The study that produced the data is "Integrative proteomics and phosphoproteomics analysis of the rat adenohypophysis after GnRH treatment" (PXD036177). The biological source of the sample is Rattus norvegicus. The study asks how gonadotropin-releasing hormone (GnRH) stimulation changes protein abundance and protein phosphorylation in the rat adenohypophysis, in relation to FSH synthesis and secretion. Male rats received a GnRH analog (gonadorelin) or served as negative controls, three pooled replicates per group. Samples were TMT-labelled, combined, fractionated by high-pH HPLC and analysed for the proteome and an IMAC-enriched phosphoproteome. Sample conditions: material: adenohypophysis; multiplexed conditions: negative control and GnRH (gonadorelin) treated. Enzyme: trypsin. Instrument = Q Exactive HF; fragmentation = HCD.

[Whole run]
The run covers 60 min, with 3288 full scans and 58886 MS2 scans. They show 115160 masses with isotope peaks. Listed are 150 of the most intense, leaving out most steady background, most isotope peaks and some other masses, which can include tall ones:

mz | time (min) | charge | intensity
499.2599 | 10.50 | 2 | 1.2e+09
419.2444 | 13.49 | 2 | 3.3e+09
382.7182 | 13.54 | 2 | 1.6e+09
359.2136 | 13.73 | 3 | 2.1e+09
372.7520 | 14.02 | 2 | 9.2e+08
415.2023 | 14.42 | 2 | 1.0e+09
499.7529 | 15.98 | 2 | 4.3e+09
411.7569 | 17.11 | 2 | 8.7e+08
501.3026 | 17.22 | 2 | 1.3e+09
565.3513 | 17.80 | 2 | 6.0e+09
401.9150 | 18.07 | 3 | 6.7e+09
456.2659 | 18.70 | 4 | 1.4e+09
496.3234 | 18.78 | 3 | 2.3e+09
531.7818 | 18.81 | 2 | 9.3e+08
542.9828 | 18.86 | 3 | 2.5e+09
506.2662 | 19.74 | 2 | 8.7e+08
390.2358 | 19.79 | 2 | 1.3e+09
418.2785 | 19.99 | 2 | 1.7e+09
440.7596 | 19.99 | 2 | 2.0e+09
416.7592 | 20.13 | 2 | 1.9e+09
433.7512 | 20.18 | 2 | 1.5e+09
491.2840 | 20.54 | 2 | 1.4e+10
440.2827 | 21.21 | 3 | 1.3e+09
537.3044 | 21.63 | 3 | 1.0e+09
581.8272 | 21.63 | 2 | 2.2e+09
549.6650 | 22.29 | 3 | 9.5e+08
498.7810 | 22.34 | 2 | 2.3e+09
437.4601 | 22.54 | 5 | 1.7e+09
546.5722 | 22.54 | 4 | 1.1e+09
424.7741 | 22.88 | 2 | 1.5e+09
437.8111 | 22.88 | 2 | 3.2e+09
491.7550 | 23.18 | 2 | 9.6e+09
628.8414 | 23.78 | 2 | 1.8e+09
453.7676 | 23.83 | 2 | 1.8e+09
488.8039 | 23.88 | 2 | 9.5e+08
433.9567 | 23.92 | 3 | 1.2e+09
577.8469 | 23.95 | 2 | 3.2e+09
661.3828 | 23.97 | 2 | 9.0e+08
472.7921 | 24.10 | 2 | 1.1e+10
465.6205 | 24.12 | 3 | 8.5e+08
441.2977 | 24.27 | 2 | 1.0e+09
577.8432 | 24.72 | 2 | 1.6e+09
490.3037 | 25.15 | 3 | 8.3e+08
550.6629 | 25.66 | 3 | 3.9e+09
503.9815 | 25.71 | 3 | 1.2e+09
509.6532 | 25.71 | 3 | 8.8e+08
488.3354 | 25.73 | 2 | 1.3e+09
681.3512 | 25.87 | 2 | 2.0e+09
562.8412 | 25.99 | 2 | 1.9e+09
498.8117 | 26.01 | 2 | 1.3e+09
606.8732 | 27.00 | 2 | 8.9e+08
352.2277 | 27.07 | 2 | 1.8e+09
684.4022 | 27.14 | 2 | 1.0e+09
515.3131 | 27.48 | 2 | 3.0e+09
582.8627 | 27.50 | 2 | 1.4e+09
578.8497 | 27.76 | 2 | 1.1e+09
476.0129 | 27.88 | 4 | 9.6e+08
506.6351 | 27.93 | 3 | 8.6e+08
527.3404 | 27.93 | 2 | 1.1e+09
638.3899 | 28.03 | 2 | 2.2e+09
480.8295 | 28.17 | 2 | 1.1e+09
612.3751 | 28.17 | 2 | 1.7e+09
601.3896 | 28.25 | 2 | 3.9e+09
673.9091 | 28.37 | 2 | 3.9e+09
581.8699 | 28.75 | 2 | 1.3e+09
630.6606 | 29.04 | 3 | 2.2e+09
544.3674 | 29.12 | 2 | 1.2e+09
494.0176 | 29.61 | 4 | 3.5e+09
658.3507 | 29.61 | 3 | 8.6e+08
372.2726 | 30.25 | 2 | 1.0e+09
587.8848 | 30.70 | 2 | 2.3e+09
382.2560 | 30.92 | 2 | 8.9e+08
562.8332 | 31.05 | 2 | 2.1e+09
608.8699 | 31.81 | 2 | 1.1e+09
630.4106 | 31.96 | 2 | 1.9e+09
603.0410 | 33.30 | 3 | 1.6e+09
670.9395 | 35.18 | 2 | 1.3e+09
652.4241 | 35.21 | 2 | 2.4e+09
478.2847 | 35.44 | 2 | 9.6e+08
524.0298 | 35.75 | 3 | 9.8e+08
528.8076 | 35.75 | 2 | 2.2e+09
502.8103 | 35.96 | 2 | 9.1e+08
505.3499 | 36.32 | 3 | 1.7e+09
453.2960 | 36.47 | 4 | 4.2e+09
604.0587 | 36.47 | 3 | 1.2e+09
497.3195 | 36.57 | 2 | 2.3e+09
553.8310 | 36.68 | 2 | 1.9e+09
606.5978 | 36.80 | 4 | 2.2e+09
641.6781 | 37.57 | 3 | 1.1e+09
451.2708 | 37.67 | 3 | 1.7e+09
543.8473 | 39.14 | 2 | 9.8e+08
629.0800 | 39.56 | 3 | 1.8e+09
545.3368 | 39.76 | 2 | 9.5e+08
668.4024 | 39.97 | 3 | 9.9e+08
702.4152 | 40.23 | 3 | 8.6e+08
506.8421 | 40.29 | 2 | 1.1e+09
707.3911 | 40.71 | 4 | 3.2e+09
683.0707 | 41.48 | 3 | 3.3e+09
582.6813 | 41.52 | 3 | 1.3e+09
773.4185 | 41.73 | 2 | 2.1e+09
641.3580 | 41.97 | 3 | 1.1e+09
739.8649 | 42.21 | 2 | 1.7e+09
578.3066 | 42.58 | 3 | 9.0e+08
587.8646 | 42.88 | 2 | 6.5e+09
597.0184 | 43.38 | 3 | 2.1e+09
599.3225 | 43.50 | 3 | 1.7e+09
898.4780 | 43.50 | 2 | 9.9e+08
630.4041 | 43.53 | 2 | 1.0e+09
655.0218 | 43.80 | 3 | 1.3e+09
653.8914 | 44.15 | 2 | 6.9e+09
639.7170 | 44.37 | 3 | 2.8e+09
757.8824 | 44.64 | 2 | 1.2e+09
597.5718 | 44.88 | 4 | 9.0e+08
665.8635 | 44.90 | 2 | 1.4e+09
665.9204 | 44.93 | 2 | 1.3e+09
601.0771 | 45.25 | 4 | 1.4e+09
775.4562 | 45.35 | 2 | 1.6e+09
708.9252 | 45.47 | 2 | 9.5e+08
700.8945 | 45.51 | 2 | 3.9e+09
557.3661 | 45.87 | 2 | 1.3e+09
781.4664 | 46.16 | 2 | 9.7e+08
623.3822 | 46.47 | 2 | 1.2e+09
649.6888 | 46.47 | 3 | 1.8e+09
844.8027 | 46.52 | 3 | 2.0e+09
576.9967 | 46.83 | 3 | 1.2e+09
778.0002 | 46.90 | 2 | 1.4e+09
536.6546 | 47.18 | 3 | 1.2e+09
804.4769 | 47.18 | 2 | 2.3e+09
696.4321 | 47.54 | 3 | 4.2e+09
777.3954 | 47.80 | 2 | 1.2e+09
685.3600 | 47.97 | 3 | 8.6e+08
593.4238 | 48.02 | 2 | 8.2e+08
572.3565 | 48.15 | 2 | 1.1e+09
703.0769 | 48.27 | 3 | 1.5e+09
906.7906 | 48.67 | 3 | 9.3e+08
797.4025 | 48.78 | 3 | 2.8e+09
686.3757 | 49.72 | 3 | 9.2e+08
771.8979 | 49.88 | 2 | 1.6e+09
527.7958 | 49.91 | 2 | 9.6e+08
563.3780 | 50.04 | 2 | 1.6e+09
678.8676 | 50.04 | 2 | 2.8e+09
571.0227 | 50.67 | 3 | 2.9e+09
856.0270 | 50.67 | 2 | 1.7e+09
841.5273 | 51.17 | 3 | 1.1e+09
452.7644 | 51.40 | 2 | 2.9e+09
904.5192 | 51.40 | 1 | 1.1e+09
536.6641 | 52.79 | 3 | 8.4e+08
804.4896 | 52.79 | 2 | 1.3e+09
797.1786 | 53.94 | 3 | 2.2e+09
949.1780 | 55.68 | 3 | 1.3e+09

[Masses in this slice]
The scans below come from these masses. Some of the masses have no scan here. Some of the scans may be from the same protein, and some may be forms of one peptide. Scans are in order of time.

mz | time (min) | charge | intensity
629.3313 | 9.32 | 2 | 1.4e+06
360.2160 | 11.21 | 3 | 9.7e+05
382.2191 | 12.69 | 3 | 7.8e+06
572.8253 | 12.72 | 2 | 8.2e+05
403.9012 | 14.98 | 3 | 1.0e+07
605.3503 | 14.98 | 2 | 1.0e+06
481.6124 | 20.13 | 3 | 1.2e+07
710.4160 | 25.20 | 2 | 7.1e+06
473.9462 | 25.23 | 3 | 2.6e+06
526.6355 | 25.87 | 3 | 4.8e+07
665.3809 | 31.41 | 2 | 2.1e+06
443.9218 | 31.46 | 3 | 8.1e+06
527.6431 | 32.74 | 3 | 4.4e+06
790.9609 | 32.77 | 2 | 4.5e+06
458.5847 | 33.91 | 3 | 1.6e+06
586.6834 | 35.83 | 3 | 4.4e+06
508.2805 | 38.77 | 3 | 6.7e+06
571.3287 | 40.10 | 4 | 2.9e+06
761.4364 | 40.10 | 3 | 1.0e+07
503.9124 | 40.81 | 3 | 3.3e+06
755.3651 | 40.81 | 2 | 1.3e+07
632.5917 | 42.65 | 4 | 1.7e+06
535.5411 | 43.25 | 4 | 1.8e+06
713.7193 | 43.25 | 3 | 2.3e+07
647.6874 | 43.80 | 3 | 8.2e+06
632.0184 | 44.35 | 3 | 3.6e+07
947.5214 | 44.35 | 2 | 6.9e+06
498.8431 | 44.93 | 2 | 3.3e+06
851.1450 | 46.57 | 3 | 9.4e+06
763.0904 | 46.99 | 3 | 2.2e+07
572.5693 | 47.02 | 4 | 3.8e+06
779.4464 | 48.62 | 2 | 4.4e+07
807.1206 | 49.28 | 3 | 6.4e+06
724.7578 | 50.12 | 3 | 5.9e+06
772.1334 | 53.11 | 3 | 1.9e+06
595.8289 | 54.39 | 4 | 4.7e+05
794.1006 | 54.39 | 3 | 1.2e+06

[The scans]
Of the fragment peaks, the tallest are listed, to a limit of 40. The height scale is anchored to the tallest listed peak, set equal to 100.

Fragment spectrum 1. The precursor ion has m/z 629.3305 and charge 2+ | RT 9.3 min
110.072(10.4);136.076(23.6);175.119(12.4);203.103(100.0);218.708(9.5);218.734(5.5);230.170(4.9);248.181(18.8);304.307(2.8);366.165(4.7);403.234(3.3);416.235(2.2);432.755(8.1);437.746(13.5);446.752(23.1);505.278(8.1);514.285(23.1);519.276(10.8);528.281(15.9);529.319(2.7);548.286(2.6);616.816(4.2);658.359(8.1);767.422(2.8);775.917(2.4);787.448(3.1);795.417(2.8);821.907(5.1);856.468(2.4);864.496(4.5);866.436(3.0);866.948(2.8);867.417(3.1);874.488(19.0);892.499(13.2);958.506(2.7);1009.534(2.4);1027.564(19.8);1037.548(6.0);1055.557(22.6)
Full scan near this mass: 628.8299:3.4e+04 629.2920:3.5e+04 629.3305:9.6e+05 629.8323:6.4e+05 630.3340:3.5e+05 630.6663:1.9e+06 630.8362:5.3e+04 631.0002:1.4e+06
Assigned peaks: none made
Top hit: unidentified

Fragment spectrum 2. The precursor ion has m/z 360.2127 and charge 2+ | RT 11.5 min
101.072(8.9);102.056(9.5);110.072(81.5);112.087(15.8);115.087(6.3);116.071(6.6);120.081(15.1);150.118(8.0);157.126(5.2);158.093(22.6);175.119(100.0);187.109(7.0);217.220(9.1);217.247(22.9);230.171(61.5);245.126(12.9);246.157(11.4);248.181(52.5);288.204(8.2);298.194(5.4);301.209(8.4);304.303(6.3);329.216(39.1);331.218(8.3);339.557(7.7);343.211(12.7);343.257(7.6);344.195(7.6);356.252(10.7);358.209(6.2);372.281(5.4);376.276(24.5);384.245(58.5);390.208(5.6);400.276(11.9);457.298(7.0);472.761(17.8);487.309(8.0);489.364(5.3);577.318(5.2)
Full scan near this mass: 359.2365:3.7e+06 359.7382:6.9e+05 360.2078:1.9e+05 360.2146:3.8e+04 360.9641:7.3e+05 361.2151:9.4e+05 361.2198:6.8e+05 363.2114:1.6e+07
Assigned peaks: none made
Top hit: not identified

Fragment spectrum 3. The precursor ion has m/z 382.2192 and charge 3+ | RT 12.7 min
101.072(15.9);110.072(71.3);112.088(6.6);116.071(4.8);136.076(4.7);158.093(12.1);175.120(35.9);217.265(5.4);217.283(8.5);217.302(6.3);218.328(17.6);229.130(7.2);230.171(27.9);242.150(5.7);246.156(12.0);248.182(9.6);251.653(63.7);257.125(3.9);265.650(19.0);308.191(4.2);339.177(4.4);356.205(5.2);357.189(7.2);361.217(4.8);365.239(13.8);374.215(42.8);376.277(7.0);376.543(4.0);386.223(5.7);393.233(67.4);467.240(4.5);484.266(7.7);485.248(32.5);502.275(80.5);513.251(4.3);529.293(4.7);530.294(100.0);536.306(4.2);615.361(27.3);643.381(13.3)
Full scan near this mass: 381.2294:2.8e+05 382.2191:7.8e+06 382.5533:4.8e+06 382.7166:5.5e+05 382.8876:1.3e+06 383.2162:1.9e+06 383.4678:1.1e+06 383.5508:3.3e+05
Assigned peaks:
101.072,immonium Q
110.072,immonium H
112.088,immonium R-NH3
136.076,immonium Y
158.093,y1-NH3
175.120,y1
229.130,y2-NH3
230.171,cleaved tag
242.150,int(LQ)
246.156,y2
257.125,int(QQ)
265.650,b2 2+
356.205,y3-H2O
357.189,y3-NH3
365.239,a1
374.215,y3
376.543,prec-NH3 3+
386.223,b4 2+
393.233,b1
484.266,y4-H2O
485.248,y4-NH3
502.275,y4
530.294,b2
615.361,y5
643.381,b3
Top hit: [+229.1629]-YHLQQAR (very strong)
Protein: Transcription factor binding to IGHM enhancer 3 (Tfe3, D3ZAW6)

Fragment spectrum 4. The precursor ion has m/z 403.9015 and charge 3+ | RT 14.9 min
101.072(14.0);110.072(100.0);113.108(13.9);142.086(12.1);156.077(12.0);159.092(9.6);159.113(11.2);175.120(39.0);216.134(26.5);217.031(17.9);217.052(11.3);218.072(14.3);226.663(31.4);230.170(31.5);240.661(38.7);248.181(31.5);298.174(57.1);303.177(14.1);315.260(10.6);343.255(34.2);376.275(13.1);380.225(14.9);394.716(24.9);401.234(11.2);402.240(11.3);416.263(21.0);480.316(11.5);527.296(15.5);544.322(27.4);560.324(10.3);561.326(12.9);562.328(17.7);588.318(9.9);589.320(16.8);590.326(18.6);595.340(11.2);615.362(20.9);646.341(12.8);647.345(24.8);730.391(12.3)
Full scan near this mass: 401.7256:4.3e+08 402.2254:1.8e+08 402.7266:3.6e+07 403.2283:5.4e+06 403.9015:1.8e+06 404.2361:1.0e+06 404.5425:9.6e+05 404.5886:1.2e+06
Assigned peaks:
101.072,immonium Q
110.072,immonium H
175.120,y1
230.170,cleaved tag
240.661,b2 2+
298.174,b3 2+
303.177,y2
315.260,a1
343.255,b1
416.263,y3
480.316,b2
527.296,y4-NH3
544.322,y4
595.340,b3
615.362,y5
730.391,y6
Top hit: [+229.1629]-IHDAQLQR (very strong)
Protein: Aspartate--tRNA ligase, mitochondrial (Dars2, Q3KRD0)

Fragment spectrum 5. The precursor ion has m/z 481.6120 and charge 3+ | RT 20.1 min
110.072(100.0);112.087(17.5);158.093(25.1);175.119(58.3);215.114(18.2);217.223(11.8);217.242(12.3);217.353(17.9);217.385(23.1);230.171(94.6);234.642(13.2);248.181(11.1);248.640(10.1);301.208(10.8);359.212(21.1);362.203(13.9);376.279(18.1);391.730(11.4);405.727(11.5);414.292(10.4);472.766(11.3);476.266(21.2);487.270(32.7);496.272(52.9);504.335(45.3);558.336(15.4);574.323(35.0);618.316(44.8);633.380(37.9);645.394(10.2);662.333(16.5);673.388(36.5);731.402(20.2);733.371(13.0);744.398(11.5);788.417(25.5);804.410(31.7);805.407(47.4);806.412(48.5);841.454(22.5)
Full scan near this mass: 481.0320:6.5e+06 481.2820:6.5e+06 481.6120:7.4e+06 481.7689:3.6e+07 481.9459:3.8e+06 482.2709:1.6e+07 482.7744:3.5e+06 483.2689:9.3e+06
Assigned peaks:
110.072,immonium H
230.171,cleaved tag
301.208,b1
376.279,y1
405.727,b5 2+
414.292,b2
504.335,y3
574.323,b3
633.380,y4
645.394,a4
673.388,b4
Top hit: [+229.1629]-AIC[+57.0215]VHEGAK[+229.1629] (very strong)
Protein: Aspartate--tRNA ligase, mitochondrial (Dars2, Q3KRD0)

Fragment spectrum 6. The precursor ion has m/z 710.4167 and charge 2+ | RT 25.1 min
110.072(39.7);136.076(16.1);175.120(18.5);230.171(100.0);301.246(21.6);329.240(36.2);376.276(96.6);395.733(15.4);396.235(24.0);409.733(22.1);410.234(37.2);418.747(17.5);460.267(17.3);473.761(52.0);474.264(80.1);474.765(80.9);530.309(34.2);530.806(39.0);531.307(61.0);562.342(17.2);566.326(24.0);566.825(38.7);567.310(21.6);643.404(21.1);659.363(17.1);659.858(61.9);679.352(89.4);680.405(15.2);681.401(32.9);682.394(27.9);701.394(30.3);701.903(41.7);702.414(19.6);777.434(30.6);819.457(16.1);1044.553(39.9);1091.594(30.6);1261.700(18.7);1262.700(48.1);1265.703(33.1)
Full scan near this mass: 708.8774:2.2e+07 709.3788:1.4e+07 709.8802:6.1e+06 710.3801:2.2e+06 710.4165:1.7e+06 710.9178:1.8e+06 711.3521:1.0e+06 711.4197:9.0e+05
Assigned peaks:
230.171,cleaved tag
301.246,a1
329.240,b1
376.276,y1
562.342,y3
643.404,b4
701.903,prec-NH3 2+
777.434,y5
1044.553,b8
1091.594,y8
Top hit: [+229.1629]-VNSLSQADK[+229.1629] (very strong)
Protein: Presequence protease, mitochondrial (Pitrm1, A0A0G2K6D5)

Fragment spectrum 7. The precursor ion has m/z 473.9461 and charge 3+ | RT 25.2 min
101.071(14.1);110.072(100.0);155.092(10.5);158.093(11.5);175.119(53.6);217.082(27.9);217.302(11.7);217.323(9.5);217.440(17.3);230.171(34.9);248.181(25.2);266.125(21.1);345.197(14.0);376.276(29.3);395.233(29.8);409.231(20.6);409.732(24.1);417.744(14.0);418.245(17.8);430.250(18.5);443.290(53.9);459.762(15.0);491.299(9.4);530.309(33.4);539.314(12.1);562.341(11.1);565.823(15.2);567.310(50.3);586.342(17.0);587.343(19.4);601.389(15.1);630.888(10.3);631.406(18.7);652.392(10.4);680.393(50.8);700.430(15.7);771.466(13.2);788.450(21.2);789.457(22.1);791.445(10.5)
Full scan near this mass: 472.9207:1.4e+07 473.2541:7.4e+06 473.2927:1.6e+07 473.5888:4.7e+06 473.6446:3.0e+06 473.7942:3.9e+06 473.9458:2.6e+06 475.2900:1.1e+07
Assigned peaks:
101.071,immonium Q
230.171,cleaved tag
376.276,y1
443.290,b2
491.299,y2
530.309,b3
562.341,y3
Top hit: [+229.1629]-VNSLSQADK[+229.1629] (strong)
Protein: Presequence protease, mitochondrial (Pitrm1, A0A0G2K6D5)

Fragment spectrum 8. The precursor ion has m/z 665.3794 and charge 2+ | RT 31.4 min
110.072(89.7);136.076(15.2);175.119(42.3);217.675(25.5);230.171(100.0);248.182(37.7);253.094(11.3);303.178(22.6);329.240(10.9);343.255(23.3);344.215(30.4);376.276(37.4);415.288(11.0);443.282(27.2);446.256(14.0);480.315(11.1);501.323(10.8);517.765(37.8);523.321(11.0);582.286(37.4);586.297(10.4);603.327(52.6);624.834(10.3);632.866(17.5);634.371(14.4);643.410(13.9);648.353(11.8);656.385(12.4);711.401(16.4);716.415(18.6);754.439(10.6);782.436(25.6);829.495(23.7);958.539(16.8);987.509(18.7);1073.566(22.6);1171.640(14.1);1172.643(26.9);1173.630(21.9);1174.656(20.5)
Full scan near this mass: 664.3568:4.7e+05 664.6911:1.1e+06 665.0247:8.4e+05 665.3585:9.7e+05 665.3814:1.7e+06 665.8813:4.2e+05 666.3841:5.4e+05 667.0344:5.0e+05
Assigned peaks:
110.072,immonium H
175.119,y1
230.171,cleaved tag
303.178,y2
343.255,b1
480.315,b2
987.509,y8
Top hit: [+229.1629]-LHLFASEQR (very strong)
Protein: DnaJ heat shock protein family (Hsp40) member C13 (Dnajc13, A0A8I6AFJ7)

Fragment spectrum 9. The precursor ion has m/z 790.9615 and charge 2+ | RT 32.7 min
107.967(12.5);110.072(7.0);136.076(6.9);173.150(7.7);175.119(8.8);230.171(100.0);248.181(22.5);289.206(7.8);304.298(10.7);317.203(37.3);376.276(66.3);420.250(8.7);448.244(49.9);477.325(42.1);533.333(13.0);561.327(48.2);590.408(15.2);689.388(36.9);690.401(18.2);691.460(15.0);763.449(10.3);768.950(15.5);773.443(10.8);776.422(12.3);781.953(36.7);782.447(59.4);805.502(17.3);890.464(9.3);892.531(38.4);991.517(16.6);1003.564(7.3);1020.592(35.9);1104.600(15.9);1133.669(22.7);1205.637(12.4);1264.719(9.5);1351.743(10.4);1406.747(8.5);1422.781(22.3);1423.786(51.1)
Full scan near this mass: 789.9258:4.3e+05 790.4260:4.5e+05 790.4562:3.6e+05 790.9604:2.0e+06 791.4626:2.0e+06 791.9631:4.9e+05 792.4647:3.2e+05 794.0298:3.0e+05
Assigned peaks:
230.171,cleaved tag
289.206,a1
317.203,b1
376.276,y1
420.250,a2
448.244,b2
477.325,y2
533.333,a3
561.327,b3
590.408,y3
689.388,b4
691.460,y4
776.422,b5
781.953,prec-H2O 2+
782.447,prec-NH3 2+
805.502,y5
890.464,b6
892.531,y6
991.517,b7
1003.564,y7-NH3
1020.592,y7
1104.600,b8
1133.669,y8
1205.637,b9
1264.719,y9
Top hit: [+229.1629]-SMIQSNTLTK[+229.1629] (very strong)
Protein: Serine/threonine-protein kinase MRCK beta (Cdc42bpb, Q7TT49)

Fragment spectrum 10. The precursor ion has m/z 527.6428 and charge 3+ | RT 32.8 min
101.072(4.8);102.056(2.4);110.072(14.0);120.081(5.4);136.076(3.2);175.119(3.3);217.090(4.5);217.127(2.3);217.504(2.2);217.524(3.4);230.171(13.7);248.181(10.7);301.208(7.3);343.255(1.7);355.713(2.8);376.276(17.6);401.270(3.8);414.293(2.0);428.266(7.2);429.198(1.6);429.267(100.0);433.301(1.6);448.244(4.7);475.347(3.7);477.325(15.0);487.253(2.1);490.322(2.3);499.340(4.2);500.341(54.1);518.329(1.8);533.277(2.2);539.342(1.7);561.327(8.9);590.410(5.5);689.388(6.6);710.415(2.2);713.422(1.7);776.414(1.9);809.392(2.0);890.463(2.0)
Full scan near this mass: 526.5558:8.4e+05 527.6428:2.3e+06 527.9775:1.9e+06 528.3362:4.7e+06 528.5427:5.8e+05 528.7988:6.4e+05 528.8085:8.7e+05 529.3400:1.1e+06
The same neutral mass as scan 9, in a different charge state and at about the same time. The peaks in common include scan 9's b2, b3, b4, b5, b6, y1, y2 and y3.
Assigned peaks:
101.072,immonium Q
230.171,cleaved tag
376.276,y1
448.244,b2
477.325,y2
561.327,b3
590.410,y3
689.388,b4
776.414,b5
890.463,b6
Top hit: [+229.1629]-SMIQSNTLTK[+229.1629] (very strong)
Protein: Serine/threonine-protein kinase MRCK beta (Cdc42bpb, Q7TT49)

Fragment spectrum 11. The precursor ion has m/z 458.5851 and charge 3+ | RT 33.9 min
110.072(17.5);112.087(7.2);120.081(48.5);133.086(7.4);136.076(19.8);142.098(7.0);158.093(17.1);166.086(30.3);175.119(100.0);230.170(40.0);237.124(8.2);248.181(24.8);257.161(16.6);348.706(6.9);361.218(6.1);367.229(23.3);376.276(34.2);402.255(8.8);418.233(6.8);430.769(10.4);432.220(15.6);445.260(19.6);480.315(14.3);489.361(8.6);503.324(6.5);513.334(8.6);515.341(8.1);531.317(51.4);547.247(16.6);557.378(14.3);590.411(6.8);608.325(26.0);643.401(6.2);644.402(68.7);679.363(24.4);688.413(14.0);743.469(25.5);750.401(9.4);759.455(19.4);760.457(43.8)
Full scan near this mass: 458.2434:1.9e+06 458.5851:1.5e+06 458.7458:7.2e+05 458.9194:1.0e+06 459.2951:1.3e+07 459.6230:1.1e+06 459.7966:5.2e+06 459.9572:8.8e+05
Assigned peaks: none made
Top hit: no confident match

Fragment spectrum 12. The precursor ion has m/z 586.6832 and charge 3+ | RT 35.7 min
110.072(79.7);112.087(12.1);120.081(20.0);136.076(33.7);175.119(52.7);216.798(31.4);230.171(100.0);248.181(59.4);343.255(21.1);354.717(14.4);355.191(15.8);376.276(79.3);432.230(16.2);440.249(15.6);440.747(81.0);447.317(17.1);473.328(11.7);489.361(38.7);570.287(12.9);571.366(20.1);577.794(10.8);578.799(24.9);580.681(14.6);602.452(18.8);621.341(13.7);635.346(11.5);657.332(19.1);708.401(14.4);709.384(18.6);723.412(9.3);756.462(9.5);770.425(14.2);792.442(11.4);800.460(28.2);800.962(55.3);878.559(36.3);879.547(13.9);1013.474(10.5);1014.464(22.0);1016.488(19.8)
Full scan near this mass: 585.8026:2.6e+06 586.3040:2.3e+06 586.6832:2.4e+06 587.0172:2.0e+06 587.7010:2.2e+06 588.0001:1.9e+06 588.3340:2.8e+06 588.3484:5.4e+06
Assigned peaks:
110.072,immonium H
112.087,immonium R-NH3
120.081,immonium F
230.171,cleaved tag
343.255,b1
376.276,y1
432.230,b5-NH3 2+
440.747,b5 2+
489.361,y2
570.287,b7-NH3 2+
578.799,b7 2+
580.681,prec-H2O 3+
602.452,y3
635.346,b8 2+
708.401,y9 2+
878.559,y5
Top hit: [+229.1629]-LHREDFEIIK[+229.1629] (weak); else [+229.1629]-LHREDFEILK[+229.1629] (weak)
Protein: Serine/threonine-protein kinase MRCK beta (Cdc42bpb, Q7TT49) (or a close relative)

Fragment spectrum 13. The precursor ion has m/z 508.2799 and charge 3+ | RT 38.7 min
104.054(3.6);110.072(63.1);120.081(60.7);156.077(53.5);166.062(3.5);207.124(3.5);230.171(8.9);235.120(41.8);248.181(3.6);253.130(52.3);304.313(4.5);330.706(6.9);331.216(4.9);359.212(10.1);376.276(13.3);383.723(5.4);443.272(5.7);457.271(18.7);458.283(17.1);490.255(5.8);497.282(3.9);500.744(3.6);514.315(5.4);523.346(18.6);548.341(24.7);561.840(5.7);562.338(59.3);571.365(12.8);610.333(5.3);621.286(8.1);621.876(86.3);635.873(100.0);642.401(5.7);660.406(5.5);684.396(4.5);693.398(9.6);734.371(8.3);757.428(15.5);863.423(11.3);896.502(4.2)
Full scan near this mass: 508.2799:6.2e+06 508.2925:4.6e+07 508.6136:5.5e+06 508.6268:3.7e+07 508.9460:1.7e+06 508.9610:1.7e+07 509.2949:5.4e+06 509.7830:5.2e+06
Assigned peaks:
104.054,immonium M
110.072,immonium H
120.081,immonium F
230.171,cleaved tag
330.706,y3 2+
331.216,a1
359.212,b1
376.276,y1
490.255,b2
500.744,b6 2+
523.346,y2
660.406,y3
734.371,b4
863.423,b5
Top hit: [+229.1629]-EMMLEHFK[+229.1629] (very strong)
Protein: DnaJ heat shock protein family (Hsp40) member C13 (Dnajc13, A0A8I6AFJ7)

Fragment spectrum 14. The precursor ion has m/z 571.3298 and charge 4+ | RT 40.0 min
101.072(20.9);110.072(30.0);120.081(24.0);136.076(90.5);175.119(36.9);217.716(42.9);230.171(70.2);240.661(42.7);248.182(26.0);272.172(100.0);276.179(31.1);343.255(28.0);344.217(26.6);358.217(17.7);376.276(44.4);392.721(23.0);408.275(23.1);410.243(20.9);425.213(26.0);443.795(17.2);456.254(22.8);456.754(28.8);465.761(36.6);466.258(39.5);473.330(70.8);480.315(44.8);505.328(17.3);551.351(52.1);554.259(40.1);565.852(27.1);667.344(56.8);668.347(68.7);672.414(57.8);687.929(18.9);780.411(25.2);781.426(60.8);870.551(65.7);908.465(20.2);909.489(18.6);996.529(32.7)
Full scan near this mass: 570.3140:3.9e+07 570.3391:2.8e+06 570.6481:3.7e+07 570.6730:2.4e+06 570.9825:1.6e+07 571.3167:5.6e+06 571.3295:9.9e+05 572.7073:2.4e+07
Assigned peaks:
101.072,immonium Q
120.081,immonium F
230.171,cleaved tag
343.255,b1
376.276,y1
672.414,b4
687.929,b8 2+
Top hit: [+229.1629]-LITDPTFK[+229.1629]PC[+57.0215]QM[+15.9949]K[+229.1629] (strong)
Protein: Presequence protease, mitochondrial (Pitrm1, A0A0G2K6D5)
Probable second peptide in the scan: [+229.1629]-IHAYSQLLESYR [z=3] - y1 175.119, y3 425.213, b2 480.315, b3 551.351, y4 554.259, y5 667.344

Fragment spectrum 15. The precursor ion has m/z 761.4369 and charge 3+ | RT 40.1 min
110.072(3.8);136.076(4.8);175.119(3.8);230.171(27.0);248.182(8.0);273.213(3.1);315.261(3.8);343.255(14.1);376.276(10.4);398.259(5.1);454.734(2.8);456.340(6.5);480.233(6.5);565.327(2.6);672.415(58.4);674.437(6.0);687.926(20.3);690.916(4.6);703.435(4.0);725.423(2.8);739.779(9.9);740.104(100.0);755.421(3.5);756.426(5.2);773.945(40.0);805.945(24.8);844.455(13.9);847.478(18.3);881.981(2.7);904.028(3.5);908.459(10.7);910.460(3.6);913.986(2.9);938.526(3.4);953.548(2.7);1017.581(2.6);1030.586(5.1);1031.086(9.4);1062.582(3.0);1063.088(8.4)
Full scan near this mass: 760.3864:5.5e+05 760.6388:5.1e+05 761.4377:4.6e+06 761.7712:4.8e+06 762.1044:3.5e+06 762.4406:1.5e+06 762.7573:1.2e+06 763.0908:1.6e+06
Same neutral mass as scan 14, in a different charge state and at about the same time. Shared peaks include that scan's b1, b4, b8 2+ and y1.
Assigned peaks:
230.171,cleaved tag
315.261,a1
343.255,b1
376.276,y1
454.734,y5 2+
456.340,b2
672.415,b4
687.926,b8 2+
703.435,int(PTFK[+229.1629])
740.104,prec-CH4SO 3+
773.945,y9-CH4SO 2+
805.945,y9 2+
844.455,y5-CH4SO
881.981,y11-CH4SO 2+
908.459,y5
913.986,y11 2+
1017.581,b7
Top hit: [+229.1629]-LITDPTFK[+229.1629]PC[+57.0215]QM[+15.9949]K[+229.1629] (very strong)
Protein: Presequence protease, mitochondrial (Pitrm1, A0A0G2K6D5)

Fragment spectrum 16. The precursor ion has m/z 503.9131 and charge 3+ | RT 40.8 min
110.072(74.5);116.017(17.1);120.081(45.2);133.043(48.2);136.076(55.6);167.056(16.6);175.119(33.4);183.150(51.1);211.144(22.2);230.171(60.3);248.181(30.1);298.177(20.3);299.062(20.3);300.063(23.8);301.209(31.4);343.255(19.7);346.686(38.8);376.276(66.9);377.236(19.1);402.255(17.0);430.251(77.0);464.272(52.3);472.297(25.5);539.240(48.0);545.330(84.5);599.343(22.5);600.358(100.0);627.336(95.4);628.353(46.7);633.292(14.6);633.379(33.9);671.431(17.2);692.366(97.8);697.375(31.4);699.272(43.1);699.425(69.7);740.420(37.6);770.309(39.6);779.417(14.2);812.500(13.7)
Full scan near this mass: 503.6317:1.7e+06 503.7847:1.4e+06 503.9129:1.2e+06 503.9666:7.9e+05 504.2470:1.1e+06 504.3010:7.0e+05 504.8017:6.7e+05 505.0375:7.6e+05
Assigned peaks:
120.081,immonium F
133.043,immonium C(cam)
136.076,immonium Y
175.119,y1
230.171,cleaved tag
301.209,b1
464.272,b2
539.240,y4
599.343,a3
627.336,b3
699.272,y5
740.420,b4
770.309,y6
Top hit: [+229.1629]-AYYLAC[+57.0215]GFC[+57.0215]R (very strong)
Protein: Dynactin subunit 4 (Dctn4, Q9QUR2)

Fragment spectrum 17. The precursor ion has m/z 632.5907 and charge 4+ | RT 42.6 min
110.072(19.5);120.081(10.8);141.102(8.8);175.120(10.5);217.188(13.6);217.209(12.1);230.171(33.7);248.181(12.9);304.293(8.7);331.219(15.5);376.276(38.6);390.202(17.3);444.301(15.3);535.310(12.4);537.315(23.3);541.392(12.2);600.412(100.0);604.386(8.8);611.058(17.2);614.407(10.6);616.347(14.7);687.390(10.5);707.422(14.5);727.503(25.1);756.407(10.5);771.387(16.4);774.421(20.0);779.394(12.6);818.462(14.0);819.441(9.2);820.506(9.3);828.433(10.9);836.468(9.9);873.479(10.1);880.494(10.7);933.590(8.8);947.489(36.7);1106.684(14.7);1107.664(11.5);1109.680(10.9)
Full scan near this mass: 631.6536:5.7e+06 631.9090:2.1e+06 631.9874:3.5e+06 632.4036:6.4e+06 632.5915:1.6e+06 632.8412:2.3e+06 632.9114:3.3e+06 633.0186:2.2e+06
Assigned peaks:
110.072,immonium H
120.081,immonium F
230.171,cleaved tag
331.219,a1
376.276,y1
444.301,a2
604.386,y3
616.347,b4
687.390,b5
756.407,b6-H2O
771.387,y10 2+
774.421,b6
873.479,b7
880.494,y5
947.489,y14-H2O 2+
Top hit: [+229.1629]-ELGSASVISWNHHEFEVK[+229.1629] (strong)
Protein: DnaJ heat shock protein family (Hsp40) member C13 (Dnajc13, A0A8I6AFJ7)

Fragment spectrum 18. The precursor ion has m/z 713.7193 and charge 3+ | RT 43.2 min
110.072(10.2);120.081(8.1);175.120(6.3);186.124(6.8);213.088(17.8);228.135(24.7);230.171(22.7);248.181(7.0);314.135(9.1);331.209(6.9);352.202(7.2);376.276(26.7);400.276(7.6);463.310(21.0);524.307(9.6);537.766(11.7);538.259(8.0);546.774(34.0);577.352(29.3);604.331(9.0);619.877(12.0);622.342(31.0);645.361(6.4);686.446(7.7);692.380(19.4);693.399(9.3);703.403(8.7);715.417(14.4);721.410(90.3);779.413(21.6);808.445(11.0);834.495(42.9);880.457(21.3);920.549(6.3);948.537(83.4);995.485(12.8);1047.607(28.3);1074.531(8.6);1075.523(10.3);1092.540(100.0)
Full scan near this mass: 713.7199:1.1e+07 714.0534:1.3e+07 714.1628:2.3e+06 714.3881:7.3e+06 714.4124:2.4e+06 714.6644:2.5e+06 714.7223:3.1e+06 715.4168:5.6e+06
Assigned peaks:
120.081,immonium F
213.088,int(PD)
228.135,int(LN)
230.171,cleaved tag
314.135,int(PDT)
376.276,y1
463.310,y2
537.766,y8-H2O 2+
538.259,y8-NH3 2+
546.774,y8 2+
577.352,y3
604.331,b4-H2O
622.342,b4
692.380,y4
703.403,b5-H2O
721.410,b5
779.413,y5
834.495,b6
880.457,y6
920.549,a7
948.537,b7
995.485,y7
1047.607,b8
1074.531,y8-H2O
1075.523,y8-NH3
1092.540,y8
Top hit: [+229.1629]-FSGTVLNVPDTSDNSK[+229.1629] (very strong)
Protein: Serine/threonine-protein kinase MRCK beta (Cdc42bpb, Q7TT49)

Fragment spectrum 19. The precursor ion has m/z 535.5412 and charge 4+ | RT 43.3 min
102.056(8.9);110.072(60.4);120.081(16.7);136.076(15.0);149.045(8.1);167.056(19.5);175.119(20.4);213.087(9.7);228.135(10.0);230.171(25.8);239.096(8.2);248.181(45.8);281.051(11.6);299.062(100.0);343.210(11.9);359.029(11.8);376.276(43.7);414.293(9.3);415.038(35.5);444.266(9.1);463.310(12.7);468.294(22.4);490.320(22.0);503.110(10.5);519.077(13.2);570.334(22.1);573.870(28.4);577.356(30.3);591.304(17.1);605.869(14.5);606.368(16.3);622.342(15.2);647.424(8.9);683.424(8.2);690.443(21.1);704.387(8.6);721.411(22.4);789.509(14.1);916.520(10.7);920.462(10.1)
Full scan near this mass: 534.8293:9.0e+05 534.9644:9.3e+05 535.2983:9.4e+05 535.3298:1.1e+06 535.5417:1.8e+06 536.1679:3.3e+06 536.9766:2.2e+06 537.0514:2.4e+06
Same neutral mass as scan 18, at another charge and at about the same time. The peaks in common include scan 18's b4, b5, y1, y2 and y3.
Assigned peaks:
120.081,immonium F
230.171,cleaved tag
376.276,y1
463.310,y2
577.356,y3
622.342,b4
721.411,b5
Top hit: [+229.1629]-FSGTVLNVPDTSDNSK[+229.1629] (strong)
Protein: Serine/threonine-protein kinase MRCK beta (Cdc42bpb, Q7TT49)

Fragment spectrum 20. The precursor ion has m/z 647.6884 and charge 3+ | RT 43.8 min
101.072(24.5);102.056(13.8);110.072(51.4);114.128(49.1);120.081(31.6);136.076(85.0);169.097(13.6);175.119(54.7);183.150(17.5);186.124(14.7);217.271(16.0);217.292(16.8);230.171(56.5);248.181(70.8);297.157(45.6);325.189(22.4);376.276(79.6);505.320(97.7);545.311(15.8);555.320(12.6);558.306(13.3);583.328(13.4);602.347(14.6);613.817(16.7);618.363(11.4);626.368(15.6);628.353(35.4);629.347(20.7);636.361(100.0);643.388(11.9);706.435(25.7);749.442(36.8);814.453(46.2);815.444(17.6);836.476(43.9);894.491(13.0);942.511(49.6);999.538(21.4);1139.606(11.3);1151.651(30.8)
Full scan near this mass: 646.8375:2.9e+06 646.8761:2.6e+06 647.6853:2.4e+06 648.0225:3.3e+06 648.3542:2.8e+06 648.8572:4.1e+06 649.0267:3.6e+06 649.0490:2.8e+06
Assigned peaks:
101.072,immonium Q
102.056,immonium E
136.076,immonium Y
169.097,int(PA)
230.171,cleaved tag
297.157,int(PAQ)
376.276,y1
505.320,y2
545.311,b3
628.353,b4-H2O
636.361,y3
749.442,y4
814.453,b6
836.476,y5
942.511,b7
999.538,y6
Top hit: [+229.1629]-DLSTPAQYSLMEK[+229.1629] (very strong)
Protein: Ras-related protein Rab-34 (Rab34, Q5U1Y1)

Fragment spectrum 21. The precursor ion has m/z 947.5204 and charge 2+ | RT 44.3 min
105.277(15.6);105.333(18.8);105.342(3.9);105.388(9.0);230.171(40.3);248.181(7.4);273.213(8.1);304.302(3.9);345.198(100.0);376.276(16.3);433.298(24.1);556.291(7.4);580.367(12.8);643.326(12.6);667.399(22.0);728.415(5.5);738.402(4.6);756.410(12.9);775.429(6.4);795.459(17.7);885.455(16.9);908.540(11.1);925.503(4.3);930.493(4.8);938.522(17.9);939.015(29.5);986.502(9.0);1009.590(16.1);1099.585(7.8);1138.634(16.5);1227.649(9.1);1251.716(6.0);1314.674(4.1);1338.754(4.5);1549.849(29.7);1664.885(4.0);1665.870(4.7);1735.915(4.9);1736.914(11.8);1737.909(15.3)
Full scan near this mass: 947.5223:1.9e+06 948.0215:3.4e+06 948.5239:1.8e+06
Assigned peaks:
230.171,cleaved tag
345.198,b1
376.276,y1
433.298,y2
556.291,b3
580.367,y3
643.326,b4
667.399,y4
728.415,a5
738.402,b5-H2O
756.410,b5
775.429,y12 2+
795.459,y5
885.455,b6
908.540,y6
938.522,prec-H2O 2+
939.015,prec-NH3 2+
986.502,b7
1009.590,y7
1099.585,b8
1138.634,y8
1227.649,b9
1251.716,y9
1314.674,b10
1338.754,y10
1549.849,y12
Top hit: [+229.1629]-DPNSIETLQSFGK[+229.1629] (very strong)
Protein: Presequence protease, mitochondrial (Pitrm1, A0A0G2K6D5)

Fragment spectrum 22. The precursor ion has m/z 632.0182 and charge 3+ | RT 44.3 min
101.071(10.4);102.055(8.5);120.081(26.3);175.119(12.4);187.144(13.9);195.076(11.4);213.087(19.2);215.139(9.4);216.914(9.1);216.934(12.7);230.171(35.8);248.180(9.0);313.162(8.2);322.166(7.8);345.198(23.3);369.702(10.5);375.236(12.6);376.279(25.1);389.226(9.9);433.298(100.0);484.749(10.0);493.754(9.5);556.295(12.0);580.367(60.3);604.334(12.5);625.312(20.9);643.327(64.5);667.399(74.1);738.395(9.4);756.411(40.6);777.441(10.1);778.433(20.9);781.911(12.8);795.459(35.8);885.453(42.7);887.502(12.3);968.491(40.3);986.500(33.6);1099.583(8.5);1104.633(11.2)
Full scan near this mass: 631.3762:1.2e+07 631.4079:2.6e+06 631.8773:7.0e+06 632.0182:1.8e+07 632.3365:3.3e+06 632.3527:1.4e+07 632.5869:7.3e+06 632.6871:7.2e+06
Same neutral mass as scan 21, in a different charge state and at about the same time. Recurring here: scan 21's b6, b7, b8, y1, y2, y3, y4 and y5.
Assigned peaks:
101.071,immonium Q
102.055,immonium E
120.081,immonium F
187.144,int(TL-CO)
215.139,int(TL)
230.171,cleaved tag
345.198,b1
376.279,y1
389.226,y5-H2O 2+
433.298,y2
556.295,b3
580.367,y3
625.312,b4-H2O
643.327,b4
667.399,y4
738.395,b5-H2O
756.411,b5
777.441,y5-H2O
778.433,y5-NH3
795.459,y5
885.453,b6
968.491,b7-H2O
986.500,b7
1099.583,b8
Top hit: [+229.1629]-DPNSIETLQSFGK[+229.1629] (very strong)
Protein: Presequence protease, mitochondrial (Pitrm1, A0A0G2K6D5)

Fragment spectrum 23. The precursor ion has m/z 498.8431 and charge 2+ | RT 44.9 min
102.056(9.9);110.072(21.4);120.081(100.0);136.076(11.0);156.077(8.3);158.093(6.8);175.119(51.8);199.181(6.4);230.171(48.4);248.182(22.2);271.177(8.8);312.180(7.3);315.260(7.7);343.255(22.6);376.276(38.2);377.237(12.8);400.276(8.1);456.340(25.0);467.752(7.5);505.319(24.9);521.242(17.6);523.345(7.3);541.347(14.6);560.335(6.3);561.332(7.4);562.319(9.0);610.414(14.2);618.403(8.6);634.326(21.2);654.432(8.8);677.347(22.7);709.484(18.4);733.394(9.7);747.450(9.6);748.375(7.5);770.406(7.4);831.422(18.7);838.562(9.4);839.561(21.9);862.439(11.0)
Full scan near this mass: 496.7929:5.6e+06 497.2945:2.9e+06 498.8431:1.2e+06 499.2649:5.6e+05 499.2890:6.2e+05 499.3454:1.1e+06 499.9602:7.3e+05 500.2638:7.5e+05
Assigned peaks:
158.093,y1-NH3
175.119,y1
230.171,cleaved tag
271.177,y5 2+
315.260,a1
343.255,b1
456.340,b2
541.347,y5
610.414,b4
654.432,y6
709.484,b5
Top hit: [+229.1629]-LLPGVLR (moderate)
Protein: GDP-D-glucose phosphorylase 1 (Gdpgp1, A0A8I5Y6P3), if the peptide is right

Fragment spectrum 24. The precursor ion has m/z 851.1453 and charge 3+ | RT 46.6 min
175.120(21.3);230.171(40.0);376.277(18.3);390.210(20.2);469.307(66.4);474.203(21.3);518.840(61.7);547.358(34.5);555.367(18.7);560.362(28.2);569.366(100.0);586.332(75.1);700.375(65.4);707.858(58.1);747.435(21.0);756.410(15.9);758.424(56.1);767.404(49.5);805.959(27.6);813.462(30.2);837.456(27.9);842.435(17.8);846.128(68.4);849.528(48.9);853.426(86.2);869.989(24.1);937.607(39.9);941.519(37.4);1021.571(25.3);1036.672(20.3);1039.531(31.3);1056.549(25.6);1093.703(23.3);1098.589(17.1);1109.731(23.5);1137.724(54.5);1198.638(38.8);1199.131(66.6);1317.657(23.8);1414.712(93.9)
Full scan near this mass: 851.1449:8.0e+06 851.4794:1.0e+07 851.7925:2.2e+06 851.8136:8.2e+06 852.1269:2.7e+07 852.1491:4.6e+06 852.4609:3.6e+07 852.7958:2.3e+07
Assigned peaks:
175.120,y1
230.171,cleaved tag
390.210,y3
469.307,b6 2+
474.203,int(PGGFD)
518.840,b7 2+
560.362,b8-H2O 2+
569.366,b8 2+
586.332,y5
700.375,y6
707.858,y13 2+
805.959,b13 2+
813.462,y7
869.989,b14 2+
937.607,b6
941.519,y8
1036.672,b7
1056.549,y9
1109.731,a8
1137.724,b8
1317.657,y12
1414.712,y13
Top hit: [+229.1629]-RPVILEVTPGGFDQINPVTNR (very strong)
Protein: DnaJ heat shock protein family (Hsp40) member C13 (Dnajc13, A0A8I6AFJ7)

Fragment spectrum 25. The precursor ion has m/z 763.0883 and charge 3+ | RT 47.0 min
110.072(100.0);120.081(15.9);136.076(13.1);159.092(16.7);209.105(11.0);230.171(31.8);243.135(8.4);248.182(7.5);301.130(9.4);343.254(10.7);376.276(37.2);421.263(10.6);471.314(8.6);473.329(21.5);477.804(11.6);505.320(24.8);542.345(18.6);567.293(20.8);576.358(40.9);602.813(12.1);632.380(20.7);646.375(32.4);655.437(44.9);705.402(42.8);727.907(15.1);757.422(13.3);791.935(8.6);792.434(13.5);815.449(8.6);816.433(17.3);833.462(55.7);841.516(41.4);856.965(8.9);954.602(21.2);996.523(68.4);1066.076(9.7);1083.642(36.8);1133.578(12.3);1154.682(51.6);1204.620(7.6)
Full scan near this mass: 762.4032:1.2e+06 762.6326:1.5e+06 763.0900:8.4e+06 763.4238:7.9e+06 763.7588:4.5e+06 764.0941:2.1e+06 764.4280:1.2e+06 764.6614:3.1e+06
Assigned peaks:
110.072,immonium H
136.076,immonium Y
159.092,immonium W
209.105,int(AH)
230.171,cleaved tag
243.135,int(LE)
301.130,int(HY)
343.254,b1
376.276,y1
471.314,b2
505.320,y2
567.293,y7 2+
576.358,y3
602.813,y8 2+
646.375,b9 2+
655.437,b4
705.402,y4
727.907,b10 2+
757.422,prec-NH3 3+
791.935,b11 2+
792.434,b11 2+ M+1
815.449,y5-H2O
816.433,y5-NH3
833.462,y5
841.516,b5
954.602,b6
996.523,y6
1083.642,b7
1133.578,y7
1154.682,b8
1204.620,y8
Top hit: [+229.1629]-LQALWLEAHYQEAEK[+229.1629] (very strong)
Protein: SIX homeobox 6 (Six6, D3ZCC7)

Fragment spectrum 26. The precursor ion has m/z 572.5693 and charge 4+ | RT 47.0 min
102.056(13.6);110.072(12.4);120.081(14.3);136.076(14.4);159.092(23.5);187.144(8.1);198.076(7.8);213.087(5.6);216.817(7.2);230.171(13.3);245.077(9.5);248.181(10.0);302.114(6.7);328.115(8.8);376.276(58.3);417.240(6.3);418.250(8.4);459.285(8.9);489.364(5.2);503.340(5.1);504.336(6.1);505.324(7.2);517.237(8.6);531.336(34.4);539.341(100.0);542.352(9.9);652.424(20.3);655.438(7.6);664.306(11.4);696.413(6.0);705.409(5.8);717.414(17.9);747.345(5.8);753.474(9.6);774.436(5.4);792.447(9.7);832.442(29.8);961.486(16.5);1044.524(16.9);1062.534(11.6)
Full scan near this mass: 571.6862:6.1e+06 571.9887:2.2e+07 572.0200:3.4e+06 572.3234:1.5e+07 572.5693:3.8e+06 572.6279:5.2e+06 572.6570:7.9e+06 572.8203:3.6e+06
The same neutral mass as scan 25, in a different charge state and at about the same time. Recurring here: that scan's b4, y1, y2 and y4.
Assigned peaks:
102.056,immonium E
110.072,immonium H
136.076,immonium Y
159.092,immonium W
230.171,cleaved tag
376.276,y1
417.240,y5 2+
505.324,y2
542.352,b3
655.438,b4
705.409,y4
Top hit: [+229.1629]-LQALWLEAHYQEAEK[+229.1629] (strong)
Protein: SIX homeobox 6 (Six6, D3ZCC7)

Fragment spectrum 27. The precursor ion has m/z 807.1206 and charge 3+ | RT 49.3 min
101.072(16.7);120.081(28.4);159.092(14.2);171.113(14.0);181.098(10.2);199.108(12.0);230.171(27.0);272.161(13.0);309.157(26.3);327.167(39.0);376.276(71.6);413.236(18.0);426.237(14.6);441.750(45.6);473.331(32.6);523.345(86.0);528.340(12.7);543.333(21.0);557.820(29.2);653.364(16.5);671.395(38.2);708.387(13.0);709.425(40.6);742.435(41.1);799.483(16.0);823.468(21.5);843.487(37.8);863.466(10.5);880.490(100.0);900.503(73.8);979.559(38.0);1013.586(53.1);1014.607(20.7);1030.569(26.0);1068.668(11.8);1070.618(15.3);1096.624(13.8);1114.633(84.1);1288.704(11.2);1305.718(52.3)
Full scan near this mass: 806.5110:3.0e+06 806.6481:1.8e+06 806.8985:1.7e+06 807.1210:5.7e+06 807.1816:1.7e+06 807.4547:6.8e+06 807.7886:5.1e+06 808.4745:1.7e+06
Assigned peaks:
101.072,immonium Q
120.081,immonium F
159.092,immonium W
171.113,int(GL)
181.098,int(TP-H2O)
199.108,int(TP)
230.171,cleaved tag
272.161,int(TGL)
309.157,int(PTQ-H2O)
327.167,int(PTQ)
376.276,y1
426.237,int(PTQV)
523.345,y2
543.333,b3
653.364,y9 2+
671.395,b4
709.425,y3
742.435,b5
823.468,y4
843.487,b6
863.466,y5-NH3
880.490,y5
900.503,b7
979.559,y6
1013.586,b8
1096.624,b9-H2O
1114.633,b9
1288.704,y9-NH3
1305.718,y9
Top hit: [+229.1629]-ELAQATGLTPTQVGNWFK[+229.1629] (very strong)
Protein: SIX homeobox 6 (Six6, D3ZCC7)

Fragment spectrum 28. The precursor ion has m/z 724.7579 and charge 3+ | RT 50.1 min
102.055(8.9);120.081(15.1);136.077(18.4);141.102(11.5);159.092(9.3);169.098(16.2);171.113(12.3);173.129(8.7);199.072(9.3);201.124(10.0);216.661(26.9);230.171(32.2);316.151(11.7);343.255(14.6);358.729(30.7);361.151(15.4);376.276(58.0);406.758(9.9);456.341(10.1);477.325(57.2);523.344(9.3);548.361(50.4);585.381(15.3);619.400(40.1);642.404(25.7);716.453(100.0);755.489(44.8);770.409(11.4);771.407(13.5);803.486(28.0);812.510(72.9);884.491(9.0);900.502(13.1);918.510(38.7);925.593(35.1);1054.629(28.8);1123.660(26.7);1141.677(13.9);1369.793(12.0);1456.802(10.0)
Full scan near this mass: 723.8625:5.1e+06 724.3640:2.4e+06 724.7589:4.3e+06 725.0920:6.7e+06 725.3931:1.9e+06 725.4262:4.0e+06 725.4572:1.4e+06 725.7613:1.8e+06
Assigned peaks:
102.055,immonium E
141.102,int(PA-CO)
169.098,int(PA)
171.113,int(GI)
173.129,int(SL-CO)
201.124,int(SL)
230.171,cleaved tag
316.151,int(SLD)
343.255,b1
358.729,y5 2+
376.276,y1
456.341,b2
477.325,y2
548.361,y3
585.381,b3
619.400,y4
642.404,b4
716.453,y5
755.489,b5
803.486,y6
812.510,b6
900.502,y7-H2O
918.510,y7
925.593,b7
1054.629,b8
1123.660,b9-H2O
1141.677,b9
1369.793,b11
1456.802,b12
Top hit: [+229.1629]-LLEGIGLESLDSPAATK[+229.1629] (very strong)
Protein: DnaJ heat shock protein family (Hsp40) member C13 (Dnajc13, A0A8I6AFJ7)

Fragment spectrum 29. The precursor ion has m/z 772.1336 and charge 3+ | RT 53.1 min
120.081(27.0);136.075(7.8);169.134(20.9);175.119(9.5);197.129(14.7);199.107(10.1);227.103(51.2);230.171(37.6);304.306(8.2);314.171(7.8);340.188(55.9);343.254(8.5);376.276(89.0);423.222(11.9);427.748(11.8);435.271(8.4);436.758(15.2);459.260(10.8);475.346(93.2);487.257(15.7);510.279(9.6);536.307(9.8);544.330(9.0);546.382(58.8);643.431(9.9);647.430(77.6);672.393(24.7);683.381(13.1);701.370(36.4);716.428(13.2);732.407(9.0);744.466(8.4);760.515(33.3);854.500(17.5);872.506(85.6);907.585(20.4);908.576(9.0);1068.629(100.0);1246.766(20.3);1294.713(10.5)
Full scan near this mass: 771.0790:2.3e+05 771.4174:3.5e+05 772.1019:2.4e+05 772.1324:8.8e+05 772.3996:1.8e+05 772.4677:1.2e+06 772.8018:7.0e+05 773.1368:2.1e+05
Assigned peaks:
120.081,immonium F
169.134,int(PV-CO)
197.129,int(PV)
199.107,int(TP)
227.103,int(PE)
230.171,cleaved tag
340.188,int(PEL)
376.276,y1
423.222,int(PVPE)
475.346,y2
487.257,int(PELF)
536.307,int(PVPEL)
544.330,b3
546.382,y3
647.430,y4
672.393,b4
683.381,int(PVPELF)
760.515,y5
854.500,b6-H2O
872.506,b6
907.585,y6
1068.629,b8
1246.766,y9
1294.713,b10
Top hit: [+229.1629]-TVNQVTPVPELFLTAVK[+229.1629] (very strong)
Protein: Presequence protease, mitochondrial (Pitrm1, A0A0G2K6D5)

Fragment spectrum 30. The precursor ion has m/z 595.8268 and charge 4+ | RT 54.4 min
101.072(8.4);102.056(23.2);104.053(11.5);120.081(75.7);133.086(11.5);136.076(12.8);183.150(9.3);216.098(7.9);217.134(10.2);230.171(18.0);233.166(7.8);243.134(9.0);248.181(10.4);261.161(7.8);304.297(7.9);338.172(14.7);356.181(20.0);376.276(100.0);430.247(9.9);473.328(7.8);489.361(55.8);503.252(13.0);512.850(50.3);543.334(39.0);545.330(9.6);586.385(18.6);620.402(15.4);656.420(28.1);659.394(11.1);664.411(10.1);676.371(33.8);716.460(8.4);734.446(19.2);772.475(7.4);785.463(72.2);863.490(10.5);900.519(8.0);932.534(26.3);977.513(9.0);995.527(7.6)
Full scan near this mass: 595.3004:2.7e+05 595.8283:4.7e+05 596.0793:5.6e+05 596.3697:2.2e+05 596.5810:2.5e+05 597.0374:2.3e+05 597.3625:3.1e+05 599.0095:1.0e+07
Assigned peaks:
101.072,immonium Q
102.056,immonium E
104.053,immonium M
120.081,immonium F
216.098,int(SQ)
230.171,cleaved tag
233.166,int(FL-CO)
243.134,int(EL)
261.161,int(FL)
376.276,y1
430.247,b2
489.361,y2
543.334,b3
620.402,y3
656.420,b4
734.446,y4
785.463,b5
863.490,y5
932.534,b6
Top hit: [+229.1629]-AELLEFLESQQENMIK[+229.1629] (very strong)
Protein: DnaJ heat shock protein family (Hsp40) member C13 (Dnajc13, A0A8I6AFJ7)

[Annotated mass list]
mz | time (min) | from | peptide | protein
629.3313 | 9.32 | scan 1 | no label | -
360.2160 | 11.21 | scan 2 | no label | -
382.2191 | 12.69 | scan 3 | [+229.1629]-YHLQQAR | Tfe3
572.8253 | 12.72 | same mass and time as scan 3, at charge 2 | [+229.1629]-YHLQQAR | Tfe3
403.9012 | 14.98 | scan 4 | [+229.1629]-IHDAQLQR | Dars2
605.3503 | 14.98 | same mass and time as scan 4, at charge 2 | [+229.1629]-IHDAQLQR | Dars2
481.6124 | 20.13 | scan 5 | [+229.1629]-AIC[+57.0215]VHEGAK[+229.1629] | Dars2
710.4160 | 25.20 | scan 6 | [+229.1629]-VNSLSQADK[+229.1629] | Pitrm1
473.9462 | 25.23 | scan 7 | [+229.1629]-VNSLSQADK[+229.1629] | Pitrm1
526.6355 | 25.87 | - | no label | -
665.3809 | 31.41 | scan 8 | [+229.1629]-LHLFASEQR | Dnajc13
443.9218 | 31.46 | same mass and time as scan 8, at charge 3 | [+229.1629]-LHLFASEQR | Dnajc13
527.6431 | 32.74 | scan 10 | [+229.1629]-SMIQSNTLTK[+229.1629] | Cdc42bpb
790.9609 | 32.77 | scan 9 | [+229.1629]-SMIQSNTLTK[+229.1629] | Cdc42bpb
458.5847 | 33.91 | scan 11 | no label | -
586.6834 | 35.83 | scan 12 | [+229.1629]-LHREDFEIIK[+229.1629] (I or L uncertain) | Cdc42bpb (or a close relative)
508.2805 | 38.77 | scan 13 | [+229.1629]-EMMLEHFK[+229.1629] | Dnajc13
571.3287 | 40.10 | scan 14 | [+229.1629]-LITDPTFK[+229.1629]PC[+57.0215]QM[+15.9949]K[+229.1629] | Pitrm1
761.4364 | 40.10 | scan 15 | [+229.1629]-LITDPTFK[+229.1629]PC[+57.0215]QM[+15.9949]K[+229.1629] | Pitrm1
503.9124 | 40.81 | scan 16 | [+229.1629]-AYYLAC[+57.0215]GFC[+57.0215]R | Dctn4
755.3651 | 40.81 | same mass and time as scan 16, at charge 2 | [+229.1629]-AYYLAC[+57.0215]GFC[+57.0215]R | Dctn4
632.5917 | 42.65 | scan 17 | [+229.1629]-ELGSASVISWNHHEFEVK[+229.1629] | Dnajc13
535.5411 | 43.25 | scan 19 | [+229.1629]-FSGTVLNVPDTSDNSK[+229.1629] | Cdc42bpb
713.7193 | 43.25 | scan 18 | [+229.1629]-FSGTVLNVPDTSDNSK[+229.1629] | Cdc42bpb
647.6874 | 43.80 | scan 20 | [+229.1629]-DLSTPAQYSLMEK[+229.1629] | Rab34
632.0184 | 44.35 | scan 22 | [+229.1629]-DPNSIETLQSFGK[+229.1629] | Pitrm1
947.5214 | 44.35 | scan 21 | [+229.1629]-DPNSIETLQSFGK[+229.1629] | Pitrm1
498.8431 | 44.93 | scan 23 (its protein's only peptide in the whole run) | [+229.1629]-LLPGVLR (uncertain) | Gdpgp1, if the peptide is right (rests on one peptide)
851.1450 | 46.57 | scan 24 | [+229.1629]-RPVILEVTPGGFDQINPVTNR | Dnajc13
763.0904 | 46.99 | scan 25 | [+229.1629]-LQALWLEAHYQEAEK[+229.1629] | Six6
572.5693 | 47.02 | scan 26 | [+229.1629]-LQALWLEAHYQEAEK[+229.1629] | Six6
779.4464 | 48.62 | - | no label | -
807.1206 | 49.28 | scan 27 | [+229.1629]-ELAQATGLTPTQVGNWFK[+229.1629] | Six6
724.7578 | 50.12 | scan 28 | [+229.1629]-LLEGIGLESLDSPAATK[+229.1629] | Dnajc13
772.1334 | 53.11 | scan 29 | [+229.1629]-TVNQVTPVPELFLTAVK[+229.1629] | Pitrm1
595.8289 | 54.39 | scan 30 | [+229.1629]-AELLEFLESQQENMIK[+229.1629] | Dnajc13
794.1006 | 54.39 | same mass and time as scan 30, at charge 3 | [+229.1629]-AELLEFLESQQENMIK[+229.1629] | Dnajc13

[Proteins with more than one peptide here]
- Scans 4 and 5: 2 peptides of Aspartate--tRNA ligase, mitochondrial (Dars2, Q3KRD0). These scans cover residues 368-376 and 542-549 of its 652 residues.
- Scans 6, 7, 14, 15, 21, 22 and 29: 4 peptides of Presequence protease, mitochondrial (Pitrm1, A0A0G2K6D5). These scans cover residues 49-65, 525-533, 840-852 and 923-935 of its 1035 residues.
- Scans 8, 13, 17, 24, 28 and 30: 6 peptides of DnaJ heat shock protein family (Hsp40) member C13 (Dnajc13, A0A8I6AFJ7). These scans cover residues 126-146, 179-187, 808-825, 1658-1673, 1952-1959 and 2148-2164 of its 2251 residues.
- Scans 9, 10, 12, 18 and 19: 3 peptides of Serine/threonine-protein kinase MRCK beta (Cdc42bpb, Q7TT49). These scans cover residues 71-80, 417-426 and 1531-1546 of its 1713 residues. 1 of the peptides could also come from a close relative.
- Scans 25, 26 and 27: 2 peptides of SIX homeobox 6 (Six6, D3ZCC7). These scans cover residues 87-101 and 160-177 of its 246 residues.